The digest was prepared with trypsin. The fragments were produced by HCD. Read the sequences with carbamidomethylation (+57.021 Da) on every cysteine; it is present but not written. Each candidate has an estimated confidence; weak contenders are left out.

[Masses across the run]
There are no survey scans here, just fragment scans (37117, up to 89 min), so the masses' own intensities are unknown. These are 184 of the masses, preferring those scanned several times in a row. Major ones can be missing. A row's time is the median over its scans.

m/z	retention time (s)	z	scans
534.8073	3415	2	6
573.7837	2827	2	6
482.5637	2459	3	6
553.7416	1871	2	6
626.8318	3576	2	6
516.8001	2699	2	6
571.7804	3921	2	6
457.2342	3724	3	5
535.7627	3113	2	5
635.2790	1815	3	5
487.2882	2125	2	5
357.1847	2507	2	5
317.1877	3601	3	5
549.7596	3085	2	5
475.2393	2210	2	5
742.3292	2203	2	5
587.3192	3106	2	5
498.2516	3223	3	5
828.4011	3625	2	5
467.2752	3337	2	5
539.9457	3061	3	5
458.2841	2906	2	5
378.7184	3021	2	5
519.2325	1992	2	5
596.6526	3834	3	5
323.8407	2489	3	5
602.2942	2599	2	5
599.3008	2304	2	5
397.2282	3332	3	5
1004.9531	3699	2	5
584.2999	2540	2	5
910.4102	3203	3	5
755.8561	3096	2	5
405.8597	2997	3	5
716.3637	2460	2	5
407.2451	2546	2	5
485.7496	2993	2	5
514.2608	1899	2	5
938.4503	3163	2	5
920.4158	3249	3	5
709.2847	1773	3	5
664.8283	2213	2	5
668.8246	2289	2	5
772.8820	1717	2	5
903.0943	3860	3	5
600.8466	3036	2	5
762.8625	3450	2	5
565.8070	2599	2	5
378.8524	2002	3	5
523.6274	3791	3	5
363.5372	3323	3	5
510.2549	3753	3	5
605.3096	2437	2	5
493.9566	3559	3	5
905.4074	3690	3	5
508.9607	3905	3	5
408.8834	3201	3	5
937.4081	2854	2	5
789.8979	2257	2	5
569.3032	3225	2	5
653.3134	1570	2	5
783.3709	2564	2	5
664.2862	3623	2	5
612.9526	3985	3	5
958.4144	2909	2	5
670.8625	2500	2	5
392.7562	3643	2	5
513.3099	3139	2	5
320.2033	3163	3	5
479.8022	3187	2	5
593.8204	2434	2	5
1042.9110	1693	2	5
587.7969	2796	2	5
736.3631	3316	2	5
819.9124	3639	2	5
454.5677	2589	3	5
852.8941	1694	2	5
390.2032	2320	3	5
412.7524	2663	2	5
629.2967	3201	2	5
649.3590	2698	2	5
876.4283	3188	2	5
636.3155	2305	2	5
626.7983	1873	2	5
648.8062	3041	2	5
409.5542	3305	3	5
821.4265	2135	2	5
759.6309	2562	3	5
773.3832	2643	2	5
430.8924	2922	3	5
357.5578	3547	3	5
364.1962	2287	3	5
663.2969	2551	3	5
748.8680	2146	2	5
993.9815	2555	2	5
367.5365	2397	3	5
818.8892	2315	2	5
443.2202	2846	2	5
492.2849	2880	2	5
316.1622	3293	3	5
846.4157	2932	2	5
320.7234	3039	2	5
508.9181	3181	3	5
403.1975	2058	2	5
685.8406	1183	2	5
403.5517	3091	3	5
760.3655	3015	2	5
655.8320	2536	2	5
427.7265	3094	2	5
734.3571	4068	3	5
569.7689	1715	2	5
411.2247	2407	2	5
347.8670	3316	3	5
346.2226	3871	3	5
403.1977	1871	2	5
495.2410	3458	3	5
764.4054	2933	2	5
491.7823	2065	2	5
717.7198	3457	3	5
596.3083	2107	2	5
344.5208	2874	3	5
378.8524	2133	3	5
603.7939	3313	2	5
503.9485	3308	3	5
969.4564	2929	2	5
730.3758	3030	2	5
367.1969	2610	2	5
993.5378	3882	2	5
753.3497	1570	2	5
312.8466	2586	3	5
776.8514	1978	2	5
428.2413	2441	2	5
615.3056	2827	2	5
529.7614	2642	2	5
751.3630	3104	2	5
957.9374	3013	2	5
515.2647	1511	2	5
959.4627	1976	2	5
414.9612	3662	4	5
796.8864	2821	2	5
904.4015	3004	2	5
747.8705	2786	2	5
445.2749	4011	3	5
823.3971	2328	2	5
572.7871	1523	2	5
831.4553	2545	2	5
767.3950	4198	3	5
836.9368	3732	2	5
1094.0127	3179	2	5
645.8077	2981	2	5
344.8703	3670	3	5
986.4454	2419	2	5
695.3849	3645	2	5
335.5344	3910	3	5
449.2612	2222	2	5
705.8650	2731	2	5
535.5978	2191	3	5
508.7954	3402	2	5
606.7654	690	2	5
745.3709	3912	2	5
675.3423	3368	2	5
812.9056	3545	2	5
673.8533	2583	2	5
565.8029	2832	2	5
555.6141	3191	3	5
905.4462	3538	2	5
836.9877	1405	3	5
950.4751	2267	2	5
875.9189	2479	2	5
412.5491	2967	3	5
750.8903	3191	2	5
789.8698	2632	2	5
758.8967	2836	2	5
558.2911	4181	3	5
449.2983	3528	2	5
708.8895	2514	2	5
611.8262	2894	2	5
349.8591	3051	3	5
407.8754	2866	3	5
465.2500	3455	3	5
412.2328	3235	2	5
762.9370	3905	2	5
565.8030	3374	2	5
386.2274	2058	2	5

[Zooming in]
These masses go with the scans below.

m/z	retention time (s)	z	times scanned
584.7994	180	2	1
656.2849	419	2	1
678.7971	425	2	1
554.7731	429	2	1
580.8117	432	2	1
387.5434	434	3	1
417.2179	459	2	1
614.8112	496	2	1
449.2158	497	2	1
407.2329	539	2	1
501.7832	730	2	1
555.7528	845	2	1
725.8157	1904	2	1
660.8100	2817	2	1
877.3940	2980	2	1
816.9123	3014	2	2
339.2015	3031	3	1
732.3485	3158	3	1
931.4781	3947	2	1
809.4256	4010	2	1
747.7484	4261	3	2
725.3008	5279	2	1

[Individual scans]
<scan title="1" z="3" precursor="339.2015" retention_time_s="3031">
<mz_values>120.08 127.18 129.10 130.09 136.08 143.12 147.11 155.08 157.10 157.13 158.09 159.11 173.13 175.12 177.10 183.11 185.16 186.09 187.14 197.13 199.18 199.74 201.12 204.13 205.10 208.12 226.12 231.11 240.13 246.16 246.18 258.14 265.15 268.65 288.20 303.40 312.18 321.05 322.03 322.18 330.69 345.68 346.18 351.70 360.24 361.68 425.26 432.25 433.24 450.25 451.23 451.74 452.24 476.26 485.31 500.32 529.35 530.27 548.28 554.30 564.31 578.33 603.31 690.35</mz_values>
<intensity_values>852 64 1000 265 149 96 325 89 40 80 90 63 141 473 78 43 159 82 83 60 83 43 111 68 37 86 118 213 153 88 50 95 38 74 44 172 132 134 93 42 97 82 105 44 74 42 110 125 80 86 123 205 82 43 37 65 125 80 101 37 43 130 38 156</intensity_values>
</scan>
Likeliest peptide: no reliable match

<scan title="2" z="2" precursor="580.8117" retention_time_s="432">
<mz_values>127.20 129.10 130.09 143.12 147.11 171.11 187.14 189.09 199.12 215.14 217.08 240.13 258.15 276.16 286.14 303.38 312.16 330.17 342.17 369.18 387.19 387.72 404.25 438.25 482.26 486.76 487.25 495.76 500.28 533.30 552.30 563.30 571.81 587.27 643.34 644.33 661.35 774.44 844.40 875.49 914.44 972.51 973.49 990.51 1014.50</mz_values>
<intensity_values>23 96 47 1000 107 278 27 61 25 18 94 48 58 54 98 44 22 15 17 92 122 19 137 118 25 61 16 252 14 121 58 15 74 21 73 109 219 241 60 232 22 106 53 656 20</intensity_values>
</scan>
Likeliest peptide: GIDTLQEKEK
Assignment confidence: 0.99
Other candidates: -
Fragment ions: y1-H2O 129.10; y1-NH3 130.09; a2 143.12; y1 147.11; b2 171.11; int TL-CO 187.14; int DT-CO 189.09; int TL 215.14; int DT 217.08; a3 258.15; y2 276.16; b3 286.14; int IDT-H2O 312.16; int IDT 330.17; b4-H2O 369.18; b4 387.19; y6^2 387.72; y3 404.25; y7^2 438.25; b5-H2O 482.26; y8-H2O^2 486.76; y8-NH3^2 487.25; y8^2 495.76; b5 500.28; y4 533.30; y9^2 552.30; p-H2O^2 571.81; y5-H2O 643.34; y5-NH3 644.33; y5 661.35; y6 774.44; y7 875.49; y8-H2O 972.51; y8-NH3 973.49; y8 990.51; b9 1014.50

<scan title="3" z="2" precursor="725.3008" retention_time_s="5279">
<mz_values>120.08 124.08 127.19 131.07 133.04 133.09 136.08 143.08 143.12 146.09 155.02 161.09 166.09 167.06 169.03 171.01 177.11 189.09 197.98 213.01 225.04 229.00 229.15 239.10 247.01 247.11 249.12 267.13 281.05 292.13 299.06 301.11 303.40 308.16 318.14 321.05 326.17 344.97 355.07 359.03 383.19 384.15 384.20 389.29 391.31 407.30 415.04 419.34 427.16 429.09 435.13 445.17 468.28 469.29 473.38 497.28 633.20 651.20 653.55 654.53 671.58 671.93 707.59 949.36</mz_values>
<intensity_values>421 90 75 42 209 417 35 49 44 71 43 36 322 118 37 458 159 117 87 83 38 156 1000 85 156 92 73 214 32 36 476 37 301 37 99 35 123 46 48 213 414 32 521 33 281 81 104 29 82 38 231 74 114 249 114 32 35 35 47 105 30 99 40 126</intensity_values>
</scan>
Likeliest peptide: unknown

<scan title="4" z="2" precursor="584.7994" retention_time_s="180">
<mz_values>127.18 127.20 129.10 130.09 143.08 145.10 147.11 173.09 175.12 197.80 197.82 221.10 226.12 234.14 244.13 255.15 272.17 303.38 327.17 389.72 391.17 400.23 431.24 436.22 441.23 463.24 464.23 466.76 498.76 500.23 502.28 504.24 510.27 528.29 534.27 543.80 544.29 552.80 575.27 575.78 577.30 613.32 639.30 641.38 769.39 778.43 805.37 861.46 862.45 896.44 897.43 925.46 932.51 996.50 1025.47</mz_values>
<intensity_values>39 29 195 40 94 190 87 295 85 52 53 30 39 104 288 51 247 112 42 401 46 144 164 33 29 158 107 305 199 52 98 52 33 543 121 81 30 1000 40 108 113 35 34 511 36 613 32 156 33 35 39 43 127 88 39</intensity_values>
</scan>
Likeliest peptide: TAAM[+15.9949]HIQQPR
Assignment confidence: 0.99
Other candidates: -
Fragment ions: int AA 143.08; a2 145.10; b2 173.09; y1 175.12; b3-H2O 226.12; b3 244.13; y2-NH3 255.15; y2 272.17; b4-CH4SO 327.17; y6^2 389.72; b4 391.17; y3 400.23; y7-CH4SO^2 431.24; y7^2 463.24; b5-CH4SO 464.23; y8-CH4SO^2 466.76; y8^2 498.76; y9-CH4SO^2 502.28; y4 528.29; y9^2 534.27; p-CH4SO^2 552.80; y6 778.43; y7-CH4SO 861.46; b8 897.43; y7 925.46; y8-CH4SO 932.51; y8 996.50

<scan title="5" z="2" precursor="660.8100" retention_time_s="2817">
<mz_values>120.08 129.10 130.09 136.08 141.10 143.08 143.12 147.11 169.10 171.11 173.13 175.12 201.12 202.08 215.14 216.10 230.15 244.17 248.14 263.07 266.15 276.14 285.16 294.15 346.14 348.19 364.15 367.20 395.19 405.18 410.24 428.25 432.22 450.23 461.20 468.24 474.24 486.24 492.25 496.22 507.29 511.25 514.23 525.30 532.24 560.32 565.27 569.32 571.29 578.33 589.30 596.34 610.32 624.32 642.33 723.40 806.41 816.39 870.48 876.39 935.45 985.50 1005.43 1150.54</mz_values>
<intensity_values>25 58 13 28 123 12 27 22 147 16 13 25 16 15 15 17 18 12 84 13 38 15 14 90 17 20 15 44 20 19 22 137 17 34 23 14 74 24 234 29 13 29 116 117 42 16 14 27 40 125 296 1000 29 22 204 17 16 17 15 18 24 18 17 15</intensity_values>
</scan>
Likeliest peptide: STM[+15.9949]DFIVYSNK
Assignment confidence: 0.90
Other candidates: -
Fragment ions: F immonium 120.08; y1-H2O 129.10; y1-NH3 130.09; Y immonium 136.08; y1 147.11; y3 348.19; y4 511.25; y5 610.32; y6 723.40; y7 870.48; y8 985.50

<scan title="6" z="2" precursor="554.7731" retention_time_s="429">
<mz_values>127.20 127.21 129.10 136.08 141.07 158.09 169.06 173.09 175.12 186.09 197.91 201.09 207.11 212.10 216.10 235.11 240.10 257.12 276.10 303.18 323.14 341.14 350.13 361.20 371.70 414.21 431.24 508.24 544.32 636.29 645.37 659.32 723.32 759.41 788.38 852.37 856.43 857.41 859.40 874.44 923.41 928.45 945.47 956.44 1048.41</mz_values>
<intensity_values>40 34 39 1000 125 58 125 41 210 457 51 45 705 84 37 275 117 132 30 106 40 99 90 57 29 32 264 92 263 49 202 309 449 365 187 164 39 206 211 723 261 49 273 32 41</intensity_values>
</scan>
Likeliest peptide: YADNTIQQR
Assignment confidence: 0.99
Other candidates: -
Fragment ions: Y immonium 136.08; y1-NH3 158.09; y1 175.12; a2 207.11; int NT 216.10; b2 235.11; int QQ 257.12; y2 303.18; b3 350.13; y6-NH3^2 371.70; y3-NH3 414.21; y3 431.24; y4 544.32; y5 645.37; y6 759.41; y7-H2O 856.43; y7-NH3 857.41; y7 874.44; y8-NH3 928.45; y8 945.47

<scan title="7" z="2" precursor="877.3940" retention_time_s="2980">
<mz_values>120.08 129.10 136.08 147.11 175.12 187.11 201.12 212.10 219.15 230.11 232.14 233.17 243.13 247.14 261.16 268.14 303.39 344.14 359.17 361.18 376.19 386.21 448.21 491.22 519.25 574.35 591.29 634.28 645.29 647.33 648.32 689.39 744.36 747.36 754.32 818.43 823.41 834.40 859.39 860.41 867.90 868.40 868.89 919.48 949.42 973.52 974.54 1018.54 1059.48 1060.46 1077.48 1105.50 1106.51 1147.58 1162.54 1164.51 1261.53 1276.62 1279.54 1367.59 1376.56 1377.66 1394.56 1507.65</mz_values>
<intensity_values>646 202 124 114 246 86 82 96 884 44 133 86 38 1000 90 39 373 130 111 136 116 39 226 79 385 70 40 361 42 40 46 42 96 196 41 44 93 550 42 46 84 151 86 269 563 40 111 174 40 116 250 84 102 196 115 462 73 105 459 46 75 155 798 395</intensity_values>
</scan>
Likeliest peptide: VFLDDSQDSLDASGER
Assignment confidence: 0.99
Other candidates: -
Fragment ions: F immonium 120.08; y1 175.12; int SL 201.12; a2 219.15; int FL-CO 233.17; b2 247.14; int FL 261.16; int LDD 344.14; y3 361.18; int FLD 376.19; y4 448.21; y5 519.25; y6 634.28; y7 747.36; y14^2 754.32; y8 834.40; p-H2O^2 868.40; p-NH3^2 868.89; y9 949.42; y10-NH3 1060.46; y10 1077.48; y11 1164.51; y12-H2O 1261.53; y12 1279.54; y13 1394.56; y14 1507.65

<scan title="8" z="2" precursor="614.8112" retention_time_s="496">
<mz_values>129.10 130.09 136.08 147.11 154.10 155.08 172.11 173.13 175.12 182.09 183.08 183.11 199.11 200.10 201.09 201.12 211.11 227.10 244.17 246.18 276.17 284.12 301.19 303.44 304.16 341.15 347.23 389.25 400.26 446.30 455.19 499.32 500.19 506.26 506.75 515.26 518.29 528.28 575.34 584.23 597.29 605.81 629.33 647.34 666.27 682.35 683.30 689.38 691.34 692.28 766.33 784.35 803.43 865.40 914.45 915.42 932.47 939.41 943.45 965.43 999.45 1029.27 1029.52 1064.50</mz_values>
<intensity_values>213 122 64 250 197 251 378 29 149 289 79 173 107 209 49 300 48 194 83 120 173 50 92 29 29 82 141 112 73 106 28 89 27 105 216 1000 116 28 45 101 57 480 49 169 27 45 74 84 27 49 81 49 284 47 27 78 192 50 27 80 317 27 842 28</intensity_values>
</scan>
Likeliest peptide: QAPENNEVTVK
Assignment confidence: 0.99
Other candidates: -
Fragment ions: y1-H2O 129.10; y1-NH3 130.09; y1 147.11; a2 172.11; int VT-CO 173.13; b2-H2O 182.09; b2-NH3 183.08; int VT-H2O 183.11; int PE-CO 199.11; b2 200.10; int VT 201.12; int PE 227.10; y2 246.18; int PEN 341.15; y3 347.23; y4 446.30; int PENN 455.19; y9-H2O^2 506.26; y9-NH3^2 506.75; y9^2 515.26; y5 575.34; int PENNE 584.23; p-H2O^2 605.81; int PENNEV 683.30; y6 689.38; y7 803.43; y8 932.47; b9-H2O 965.43; y9 1029.52; b10-H2O 1064.50

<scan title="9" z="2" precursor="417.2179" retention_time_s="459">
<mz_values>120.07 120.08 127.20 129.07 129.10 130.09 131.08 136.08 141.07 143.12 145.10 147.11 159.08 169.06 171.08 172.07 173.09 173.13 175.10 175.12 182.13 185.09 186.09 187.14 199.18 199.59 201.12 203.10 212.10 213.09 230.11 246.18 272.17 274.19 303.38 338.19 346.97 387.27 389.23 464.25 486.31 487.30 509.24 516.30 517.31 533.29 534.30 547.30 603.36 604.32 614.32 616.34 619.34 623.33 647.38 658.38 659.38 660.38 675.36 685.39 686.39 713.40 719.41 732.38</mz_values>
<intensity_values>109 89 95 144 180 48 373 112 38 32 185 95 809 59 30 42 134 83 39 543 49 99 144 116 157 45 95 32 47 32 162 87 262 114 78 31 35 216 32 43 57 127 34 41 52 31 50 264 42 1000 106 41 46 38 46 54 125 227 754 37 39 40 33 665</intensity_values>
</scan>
Likeliest peptide: TGAGCIVR
Assignment confidence: 0.99
Other candidates: -
Fragment ions: int GA 129.07; a2 131.08; b2-H2O 141.07; b2 159.08; y1 175.12; int GAG 186.09; b3-H2O 212.10; b3 230.11; y2 274.19; y6^2 338.19; y3 387.27; y4 547.30; y5 604.32; y6 675.36; y7 732.38

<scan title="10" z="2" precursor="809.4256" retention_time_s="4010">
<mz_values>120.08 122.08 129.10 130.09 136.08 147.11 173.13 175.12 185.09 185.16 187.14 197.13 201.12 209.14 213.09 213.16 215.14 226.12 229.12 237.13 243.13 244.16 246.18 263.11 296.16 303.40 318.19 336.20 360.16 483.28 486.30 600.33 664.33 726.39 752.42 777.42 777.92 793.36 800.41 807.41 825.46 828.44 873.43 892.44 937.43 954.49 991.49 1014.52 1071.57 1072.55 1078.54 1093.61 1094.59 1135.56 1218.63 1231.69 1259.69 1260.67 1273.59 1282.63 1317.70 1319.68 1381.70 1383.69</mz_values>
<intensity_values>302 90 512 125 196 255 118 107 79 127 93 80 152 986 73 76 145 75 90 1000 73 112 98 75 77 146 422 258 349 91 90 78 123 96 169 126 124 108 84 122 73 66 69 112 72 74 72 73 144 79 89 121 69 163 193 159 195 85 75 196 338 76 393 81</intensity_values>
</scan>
Likeliest peptide: HVVFGSVVEGM[+15.9949]DVVK
Assignment confidence: 0.90
Other candidates: -
Fragment ions: F immonium 120.08; y1-H2O 129.10; y1-NH3 130.09; y1 147.11; int VE-CO 201.12; a2 209.14; int VE 229.12; b2 237.13; y2 246.18; b3-H2O 318.19; b3 336.20; b4 483.28; y6 664.33; b7 726.39; y7 793.36; p-H2O^2 800.41; b8 825.46; y8 892.44; b9 954.49; y9 991.49; y11-CH4SO 1071.57; y10 1078.54; y11 1135.56; y12-CH4SO 1218.63; b12 1273.59; y12 1282.63; y13-CH4SO 1317.70; y13 1381.70

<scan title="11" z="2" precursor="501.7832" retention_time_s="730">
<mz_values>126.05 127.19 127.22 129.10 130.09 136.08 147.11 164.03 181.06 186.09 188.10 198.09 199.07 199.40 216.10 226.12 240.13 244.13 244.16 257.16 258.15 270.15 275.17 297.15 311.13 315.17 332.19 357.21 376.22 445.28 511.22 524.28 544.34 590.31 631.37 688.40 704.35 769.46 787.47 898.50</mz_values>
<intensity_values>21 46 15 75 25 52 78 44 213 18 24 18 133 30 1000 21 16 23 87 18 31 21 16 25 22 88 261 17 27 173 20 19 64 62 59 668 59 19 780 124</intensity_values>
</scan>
Likeliest peptide: SQVGSVIGQK
Assignment confidence: 0.99
Other candidates: -
Fragment ions: y1-H2O 129.10; y1-NH3 130.09; y1 147.11; int GQ 186.09; a2 188.10; b2-H2O 198.09; b2-NH3 199.07; b2 216.10; int VGS-H2O 226.12; int VGS 244.13; y2-H2O 257.16; y2-NH3 258.15; y2 275.17; b3-H2O 297.15; b3 315.17; y3 332.19; int GSVI 357.21; y4 445.28; y5 544.34; y6 631.37; y7 688.40; y8-H2O 769.46; y8 787.47; y9-NH3 898.50

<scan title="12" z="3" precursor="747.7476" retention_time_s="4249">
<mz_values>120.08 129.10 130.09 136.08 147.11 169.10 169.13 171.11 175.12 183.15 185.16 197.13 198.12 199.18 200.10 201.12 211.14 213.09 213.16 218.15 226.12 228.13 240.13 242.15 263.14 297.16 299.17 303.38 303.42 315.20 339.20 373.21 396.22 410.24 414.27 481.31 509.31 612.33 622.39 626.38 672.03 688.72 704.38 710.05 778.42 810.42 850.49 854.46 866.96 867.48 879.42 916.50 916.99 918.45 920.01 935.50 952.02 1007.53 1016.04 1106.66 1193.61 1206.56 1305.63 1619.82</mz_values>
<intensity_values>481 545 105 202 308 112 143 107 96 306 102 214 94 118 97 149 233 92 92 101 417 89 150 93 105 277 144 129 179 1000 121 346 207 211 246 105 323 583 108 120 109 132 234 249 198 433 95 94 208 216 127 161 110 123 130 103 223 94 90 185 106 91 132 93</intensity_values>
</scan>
Likeliest peptide: LPQAVLPDTIFKM[+15.9949]EVEVPAK
Assignment confidence: 0.99
Other candidates: -
Fragment ions: F immonium 120.08; y1-H2O 129.10; y1-NH3 130.09; y1 147.11; int PA 169.10; int VP-CO 169.13; int AV 171.11; a2 183.15; int VL-CO 185.16; int VP 197.13; int PQ-CO 198.12; int QA 200.10; y2-NH3 201.12; b2 211.14; int PD 213.09; int VL 213.16; y2 218.15; int PQ 226.12; int PQA 297.16; int QAV 299.17; y3 315.20; b3 339.20; int PQAV 396.22; b4 410.24; y4 414.27; a5 481.31; b5 509.31; b6 622.39; y12^2 704.38; y19^3 710.05; y14-CH4SO^2 778.42; y14^2 810.42; y8-CH4SO 854.46; y15^2 866.96; y16^2 916.50; y8 918.45; y17-CH4SO^2 920.01; y17^2 952.02; y18-NH3^2 1007.53; y18^2 1016.04; y10 1193.61; y14 1619.82

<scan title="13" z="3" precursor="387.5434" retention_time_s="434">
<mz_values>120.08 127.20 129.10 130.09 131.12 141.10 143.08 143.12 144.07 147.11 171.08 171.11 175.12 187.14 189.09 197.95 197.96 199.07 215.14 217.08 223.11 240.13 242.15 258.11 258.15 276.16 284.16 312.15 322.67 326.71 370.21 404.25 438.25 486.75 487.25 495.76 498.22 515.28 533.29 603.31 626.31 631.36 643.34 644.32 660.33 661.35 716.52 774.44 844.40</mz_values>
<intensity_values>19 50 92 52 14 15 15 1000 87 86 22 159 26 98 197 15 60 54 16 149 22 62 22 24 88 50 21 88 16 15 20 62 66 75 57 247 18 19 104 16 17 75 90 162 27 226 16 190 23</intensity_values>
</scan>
Same neutral mass as scan 2, at another charge and at about the same time. Shared peaks include scan 2's y1, y2, y3, y4, y5, y6, y7^2 and y8^2.
Likeliest peptide: GIDTLQEKEK
Assignment confidence: 0.99
Other candidates: -
Fragment ions: y1-H2O 129.10; y1-NH3 130.09; a2 143.12; y1 147.11; b2 171.11; int TL-CO 187.14; int DT-CO 189.09; int DT-H2O 199.07; int TL 215.14; int DT 217.08; int LQ 242.15; int QE 258.11; a3 258.15; y2 276.16; y5-NH3^2 322.67; y3 404.25; y7^2 438.25; y8-H2O^2 486.75; y8-NH3^2 487.25; y8^2 495.76; y4-H2O 515.28; y4 533.29; y5-H2O 643.34; y5-NH3 644.32; y5 661.35; y6 774.44

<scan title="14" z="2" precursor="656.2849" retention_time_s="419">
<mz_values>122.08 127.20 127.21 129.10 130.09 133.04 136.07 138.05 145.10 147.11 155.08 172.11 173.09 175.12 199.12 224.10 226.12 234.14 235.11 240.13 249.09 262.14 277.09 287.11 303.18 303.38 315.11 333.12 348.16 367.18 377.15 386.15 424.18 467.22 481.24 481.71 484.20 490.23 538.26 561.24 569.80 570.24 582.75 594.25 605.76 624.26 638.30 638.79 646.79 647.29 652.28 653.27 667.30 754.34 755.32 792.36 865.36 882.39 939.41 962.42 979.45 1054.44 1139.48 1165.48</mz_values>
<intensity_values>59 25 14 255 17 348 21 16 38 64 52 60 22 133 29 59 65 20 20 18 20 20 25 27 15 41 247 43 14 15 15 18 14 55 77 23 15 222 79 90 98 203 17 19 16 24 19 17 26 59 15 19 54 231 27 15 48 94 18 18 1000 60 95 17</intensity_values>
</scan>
Likeliest peptide: ATCPQSEAYER
Assignment confidence: 0.99
Other candidates: -
Fragment ions: C(cam) immonium 133.04; Y immonium 136.07; a2 145.10; b2-H2O 155.08; b2 173.09; y1 175.12; int PQ 226.12; int AY 235.11; b3-H2O 315.11; b3 333.12; int CPQ 386.15; y3 467.22; y8-NH3^2 481.71; y8^2 490.23; y4 538.26; y9-H2O^2 561.24; y9^2 570.24; p-H2O^2 647.29; y5 667.30; y6 754.34; y7-NH3 865.36; y7 882.39; y8-NH3 962.42; y8 979.45; y9 1139.48

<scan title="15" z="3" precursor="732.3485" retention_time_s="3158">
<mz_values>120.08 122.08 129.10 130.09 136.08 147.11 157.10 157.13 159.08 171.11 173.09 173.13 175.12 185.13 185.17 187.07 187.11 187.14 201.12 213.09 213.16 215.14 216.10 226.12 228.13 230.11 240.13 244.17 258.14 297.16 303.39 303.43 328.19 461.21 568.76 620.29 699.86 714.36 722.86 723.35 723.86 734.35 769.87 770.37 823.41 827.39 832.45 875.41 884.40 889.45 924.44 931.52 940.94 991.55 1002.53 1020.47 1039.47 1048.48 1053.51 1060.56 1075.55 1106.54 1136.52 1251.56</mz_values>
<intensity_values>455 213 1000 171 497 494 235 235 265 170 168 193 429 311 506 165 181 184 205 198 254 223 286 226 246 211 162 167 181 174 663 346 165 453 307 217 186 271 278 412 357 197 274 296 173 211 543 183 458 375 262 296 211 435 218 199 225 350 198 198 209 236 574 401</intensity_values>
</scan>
Likeliest peptide: VGSALNDALDAN[+0.9840]SDKDSTSSVK
Assignment confidence: 0.95
Other candidates: -
Fragment ions: a2 129.10; y1-NH3 130.09; y1 147.11; b2 157.10; int GSA 216.10; b3-H2O 226.12; b4-H2O 297.16; y12^2 620.29; y7 723.35; y14^2 734.35; y15^2 769.87; y15^2 iso1 770.37; y16^2 827.39; y17^2 884.40; y18^2 940.94; y21-H2O^2 1039.47; y21^2 1048.48; y10 1053.51

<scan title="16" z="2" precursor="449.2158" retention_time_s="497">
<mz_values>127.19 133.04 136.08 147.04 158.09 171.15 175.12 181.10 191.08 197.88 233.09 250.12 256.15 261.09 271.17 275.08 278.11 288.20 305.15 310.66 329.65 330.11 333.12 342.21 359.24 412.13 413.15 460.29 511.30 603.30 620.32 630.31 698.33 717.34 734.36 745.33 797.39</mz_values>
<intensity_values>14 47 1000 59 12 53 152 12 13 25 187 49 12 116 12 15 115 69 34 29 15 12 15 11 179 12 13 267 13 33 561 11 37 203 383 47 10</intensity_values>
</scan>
Likeliest peptide: YNCTALR
Assignment confidence: 0.99
Other candidates: -
Fragment ions: C(cam) immonium 133.04; Y immonium 136.08; y1-NH3 158.09; y1 175.12; a2 250.12; b2-NH3 261.09; y2-NH3 271.17; int NC 275.08; b2 278.11; y2 288.20; y5^2 310.66; int CTA 333.12; y3-NH3 342.21; y3 359.24; y4 460.29; y5-NH3 603.30; y5 620.32; y6-NH3 717.34; y6 734.36

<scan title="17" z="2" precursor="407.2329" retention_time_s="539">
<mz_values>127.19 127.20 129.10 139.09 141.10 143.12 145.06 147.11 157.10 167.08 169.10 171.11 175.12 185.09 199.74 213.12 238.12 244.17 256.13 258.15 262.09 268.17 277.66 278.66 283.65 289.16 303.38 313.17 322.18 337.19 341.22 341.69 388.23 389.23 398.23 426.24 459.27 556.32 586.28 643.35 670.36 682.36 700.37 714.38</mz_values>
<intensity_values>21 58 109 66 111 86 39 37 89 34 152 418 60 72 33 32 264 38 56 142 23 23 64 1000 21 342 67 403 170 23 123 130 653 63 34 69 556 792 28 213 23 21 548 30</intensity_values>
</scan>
Likeliest peptide: LGSPAVGGR
Assignment confidence: 0.99
Other candidates: -
Fragment ions: int VG-CO 129.10; int PA-CO 141.10; a2 143.12; int GS 145.06; int VG 157.10; int SP-H2O 167.08; int PA 169.10; b2 171.11; y1 175.12; int SP 185.09; int SPA-H2O 238.12; int SPA 256.13; b3 258.15; int PAV 268.17; y6^2 278.66; y3 289.16; y7-H2O^2 313.17; y7^2 322.18; b4-H2O 337.19; y8-H2O^2 341.69; y4 388.23; p-H2O^2 398.23; y5 459.27; y6 556.32; y7 643.35; y8-H2O 682.36; y8 700.37

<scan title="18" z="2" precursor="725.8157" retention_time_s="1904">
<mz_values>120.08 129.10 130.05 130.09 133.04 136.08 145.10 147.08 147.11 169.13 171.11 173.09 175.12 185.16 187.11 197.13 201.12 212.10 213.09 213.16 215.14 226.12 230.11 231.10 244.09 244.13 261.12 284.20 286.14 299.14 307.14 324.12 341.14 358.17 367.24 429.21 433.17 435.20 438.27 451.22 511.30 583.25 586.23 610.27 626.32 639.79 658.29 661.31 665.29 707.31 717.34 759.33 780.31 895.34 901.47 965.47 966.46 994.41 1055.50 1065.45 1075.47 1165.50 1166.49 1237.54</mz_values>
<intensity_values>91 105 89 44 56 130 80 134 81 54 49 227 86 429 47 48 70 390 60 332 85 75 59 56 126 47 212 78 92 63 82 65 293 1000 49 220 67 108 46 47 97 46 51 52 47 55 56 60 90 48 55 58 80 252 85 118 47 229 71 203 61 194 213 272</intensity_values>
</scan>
Likeliest peptide: GDLM[+15.9949]GCSITAAPNQ
Assignment confidence: 0.85
Other candidates: something else (0.15)
Fragment ions: y1-NH3 130.05; C(cam) immonium 133.04; y1 147.08; int TAA-H2O 226.12; y2-NH3 244.09; int TAA 244.13; y2 261.12; b3 286.14; y3-NH3 341.14; y3 358.17; y4 429.21; b4 433.17; b6-CH4SO 586.23; y11 1165.50; y11 iso1 1166.49

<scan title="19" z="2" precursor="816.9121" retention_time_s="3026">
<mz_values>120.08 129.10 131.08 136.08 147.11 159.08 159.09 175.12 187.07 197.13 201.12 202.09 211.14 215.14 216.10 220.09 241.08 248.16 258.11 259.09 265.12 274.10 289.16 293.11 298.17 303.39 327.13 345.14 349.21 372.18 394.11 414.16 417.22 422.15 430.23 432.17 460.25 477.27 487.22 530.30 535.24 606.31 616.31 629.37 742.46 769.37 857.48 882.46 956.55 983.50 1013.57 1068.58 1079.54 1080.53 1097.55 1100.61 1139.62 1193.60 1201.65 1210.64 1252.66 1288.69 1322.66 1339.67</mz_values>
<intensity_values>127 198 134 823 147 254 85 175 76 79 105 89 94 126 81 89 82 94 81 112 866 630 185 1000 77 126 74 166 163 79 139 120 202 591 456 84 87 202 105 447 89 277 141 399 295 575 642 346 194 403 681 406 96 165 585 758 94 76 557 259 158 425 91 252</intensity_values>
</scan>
Likeliest peptide: SADASTSGVDIVLQNR
Assignment confidence: 0.99
Other candidates: -
Fragment ions: a2 131.08; b2 159.08; y1 175.12; int ADA 258.11; b3 274.10; y2 289.16; b4-H2O 327.13; b4 345.14; b5-H2O 414.16; y3 417.22; b5 432.17; y4 530.30; y5 629.37; y6 742.46; y7 857.48; y8 956.55; y9 1013.57; y10 1100.61; y11 1201.65; y12 1288.69

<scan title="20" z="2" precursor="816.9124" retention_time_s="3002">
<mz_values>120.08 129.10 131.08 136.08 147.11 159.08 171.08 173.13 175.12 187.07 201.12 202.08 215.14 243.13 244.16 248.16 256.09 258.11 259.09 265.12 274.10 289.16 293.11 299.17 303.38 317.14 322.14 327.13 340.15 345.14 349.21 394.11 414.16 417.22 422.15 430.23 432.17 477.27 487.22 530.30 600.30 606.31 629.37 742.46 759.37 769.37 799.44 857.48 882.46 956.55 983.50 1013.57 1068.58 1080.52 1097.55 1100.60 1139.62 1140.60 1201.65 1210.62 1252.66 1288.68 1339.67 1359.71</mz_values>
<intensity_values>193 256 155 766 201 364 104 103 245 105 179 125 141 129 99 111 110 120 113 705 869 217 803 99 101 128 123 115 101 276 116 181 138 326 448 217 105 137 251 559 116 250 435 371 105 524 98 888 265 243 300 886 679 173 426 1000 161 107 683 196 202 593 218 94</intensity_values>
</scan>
Same precursor as scan 19 and at about the same time. The peaks in common include that scan's y5, y6, y7, y8, y9, y10, y11 and y12.
Likeliest peptide: SADASTSGVDIVLQNR
Assignment confidence: 0.99
Other candidates: -
Fragment ions: a2 131.08; b2 159.08; y1 175.12; int AD 187.07; b3-H2O 256.09; int ADA 258.11; b3 274.10; y2 289.16; a4 317.14; b4-H2O 327.13; b4 345.14; b5-H2O 414.16; y3 417.22; b5 432.17; y4 530.30; y5 629.37; y6 742.46; y7 857.48; y8 956.55; y9 1013.57; y10 1100.60; y11 1201.65; y12 1288.68

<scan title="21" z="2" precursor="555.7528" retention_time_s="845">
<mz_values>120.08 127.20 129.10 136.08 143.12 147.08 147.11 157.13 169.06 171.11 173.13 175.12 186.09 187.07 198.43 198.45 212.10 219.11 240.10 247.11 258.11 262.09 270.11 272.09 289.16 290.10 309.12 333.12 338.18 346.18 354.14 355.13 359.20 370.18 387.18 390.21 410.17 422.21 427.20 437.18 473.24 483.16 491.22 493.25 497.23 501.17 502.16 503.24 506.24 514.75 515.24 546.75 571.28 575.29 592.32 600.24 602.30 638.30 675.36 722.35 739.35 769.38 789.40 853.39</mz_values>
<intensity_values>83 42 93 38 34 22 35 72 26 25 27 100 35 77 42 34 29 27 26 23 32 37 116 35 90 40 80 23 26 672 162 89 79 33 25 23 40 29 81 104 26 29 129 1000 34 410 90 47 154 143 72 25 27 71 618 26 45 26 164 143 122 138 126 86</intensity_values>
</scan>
Likeliest peptide: EGANM[+15.9949]VFGGGR
Assignment confidence: 0.99
Other candidates: -
Fragment ions: F immonium 120.08; b2-H2O 169.06; y1 175.12; int AN 186.09; b2 187.07; int M[+15.9949]V-CO 219.11; b3-H2O 240.10; int M[+15.9949]V 247.11; b3 258.11; int NM[+15.9949] 262.09; y3 289.16; int ANM[+15.9949] 333.12; y7-CH4SO^2 338.18; y4 346.18; b4-H2O 354.14; b4-NH3 355.13; y7^2 370.18; y8^2 427.20; y10^2 491.22; y5 493.25; b5-H2O 501.17; b5-NH3 502.16; p-H2O^2 546.75; y6-NH3 575.29; y6 592.32; b6-H2O 600.24; y7-CH4SO 675.36; y7 739.35; y8-CH4SO 789.40; y8 853.39

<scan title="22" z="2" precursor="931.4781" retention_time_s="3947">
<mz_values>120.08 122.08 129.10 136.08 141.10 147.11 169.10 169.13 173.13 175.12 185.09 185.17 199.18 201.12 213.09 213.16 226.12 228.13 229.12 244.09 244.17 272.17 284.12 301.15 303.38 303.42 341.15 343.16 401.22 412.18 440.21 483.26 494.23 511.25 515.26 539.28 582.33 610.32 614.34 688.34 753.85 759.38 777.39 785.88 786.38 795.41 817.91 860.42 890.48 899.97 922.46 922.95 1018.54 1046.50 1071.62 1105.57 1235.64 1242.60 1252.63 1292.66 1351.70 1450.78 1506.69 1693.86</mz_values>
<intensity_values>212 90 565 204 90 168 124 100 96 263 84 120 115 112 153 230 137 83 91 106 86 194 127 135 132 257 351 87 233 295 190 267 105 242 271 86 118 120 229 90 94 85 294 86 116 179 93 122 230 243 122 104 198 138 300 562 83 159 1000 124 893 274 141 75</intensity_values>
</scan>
Likeliest peptide: APDQVVFSQLYVNPER
Assignment confidence: 0.99
Other candidates: -
Fragment ions: F immonium 120.08; Y immonium 136.08; a2 141.10; b2 169.10; y1 175.12; int PD-CO 185.09; int PD 213.09; int QV 228.13; int DQ 244.09; b3 284.12; int PDQ 341.15; int DQV 343.16; y3 401.22; b4 412.18; int PDQV 440.21; a5 483.26; b5-NH3 494.23; b5 511.25; y4 515.26; int PDQVV 539.28; a6 582.33; b6 610.32; y6-H2O 759.38; y6 777.39; y7 890.48; y8 1018.54; y9 1105.57; y10 1252.63; y11 1351.70; y12 1450.78; y14 1693.86

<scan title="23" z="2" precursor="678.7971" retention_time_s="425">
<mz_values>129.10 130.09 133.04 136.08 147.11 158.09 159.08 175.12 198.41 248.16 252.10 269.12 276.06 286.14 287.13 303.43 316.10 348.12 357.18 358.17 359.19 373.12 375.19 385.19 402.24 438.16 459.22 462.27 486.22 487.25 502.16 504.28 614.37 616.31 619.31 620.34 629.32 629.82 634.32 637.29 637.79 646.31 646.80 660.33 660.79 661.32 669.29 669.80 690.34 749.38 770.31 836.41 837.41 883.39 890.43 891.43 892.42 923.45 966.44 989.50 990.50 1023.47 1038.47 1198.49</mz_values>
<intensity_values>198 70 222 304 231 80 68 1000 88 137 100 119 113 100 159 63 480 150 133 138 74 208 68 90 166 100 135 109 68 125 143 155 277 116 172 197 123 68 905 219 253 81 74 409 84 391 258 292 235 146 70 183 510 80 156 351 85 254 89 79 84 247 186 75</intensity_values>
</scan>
Likeliest peptide: SACDSSESASSLR
Assignment confidence: 0.90
Other candidates: -
Fragment ions: C(cam) immonium 133.04; y1-NH3 158.09; b2 159.08; y1 175.12; int ASSL 359.19; y7^2 375.19; y4 462.27; y6 620.34; y7 749.38; y8 836.41; y9 923.45; y10 1038.47
Probably co-isolated: QGM[+15.9949]GEFADQQTK (2+), giving y1 147.11; y2 248.16; y5 619.31; y6 690.34; y7 837.41; y9 1023.47

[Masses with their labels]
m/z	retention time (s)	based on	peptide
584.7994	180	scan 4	TAAM[+15.9949]HIQQPR
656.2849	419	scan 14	ATCPQSEAYER
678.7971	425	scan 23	SACDSSESASSLR
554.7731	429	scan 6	YADNTIQQR
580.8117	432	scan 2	GIDTLQEKEK
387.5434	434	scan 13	GIDTLQEKEK
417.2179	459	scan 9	TGAGCIVR
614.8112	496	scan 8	QAPENNEVTVK
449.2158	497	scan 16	YNCTALR
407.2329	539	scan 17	LGSPAVGGR
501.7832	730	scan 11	SQVGSVIGQK
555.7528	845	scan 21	EGANM[+15.9949]VFGGGR
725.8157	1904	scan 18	GDLM[+15.9949]GCSITAAPNQ
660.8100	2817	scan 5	STM[+15.9949]DFIVYSNK
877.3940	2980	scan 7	VFLDDSQDSLDASGER
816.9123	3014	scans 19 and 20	SADASTSGVDIVLQNR
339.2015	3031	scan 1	unknown
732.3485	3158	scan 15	VGSALNDALDAN[+0.9840]SDKDSTSSVK
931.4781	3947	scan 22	APDQVVFSQLYVNPER
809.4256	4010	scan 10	HVVFGSVVEGM[+15.9949]DVVK
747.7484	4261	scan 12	LPQAVLPDTIFKM[+15.9949]EVEVPAK
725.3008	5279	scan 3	unknown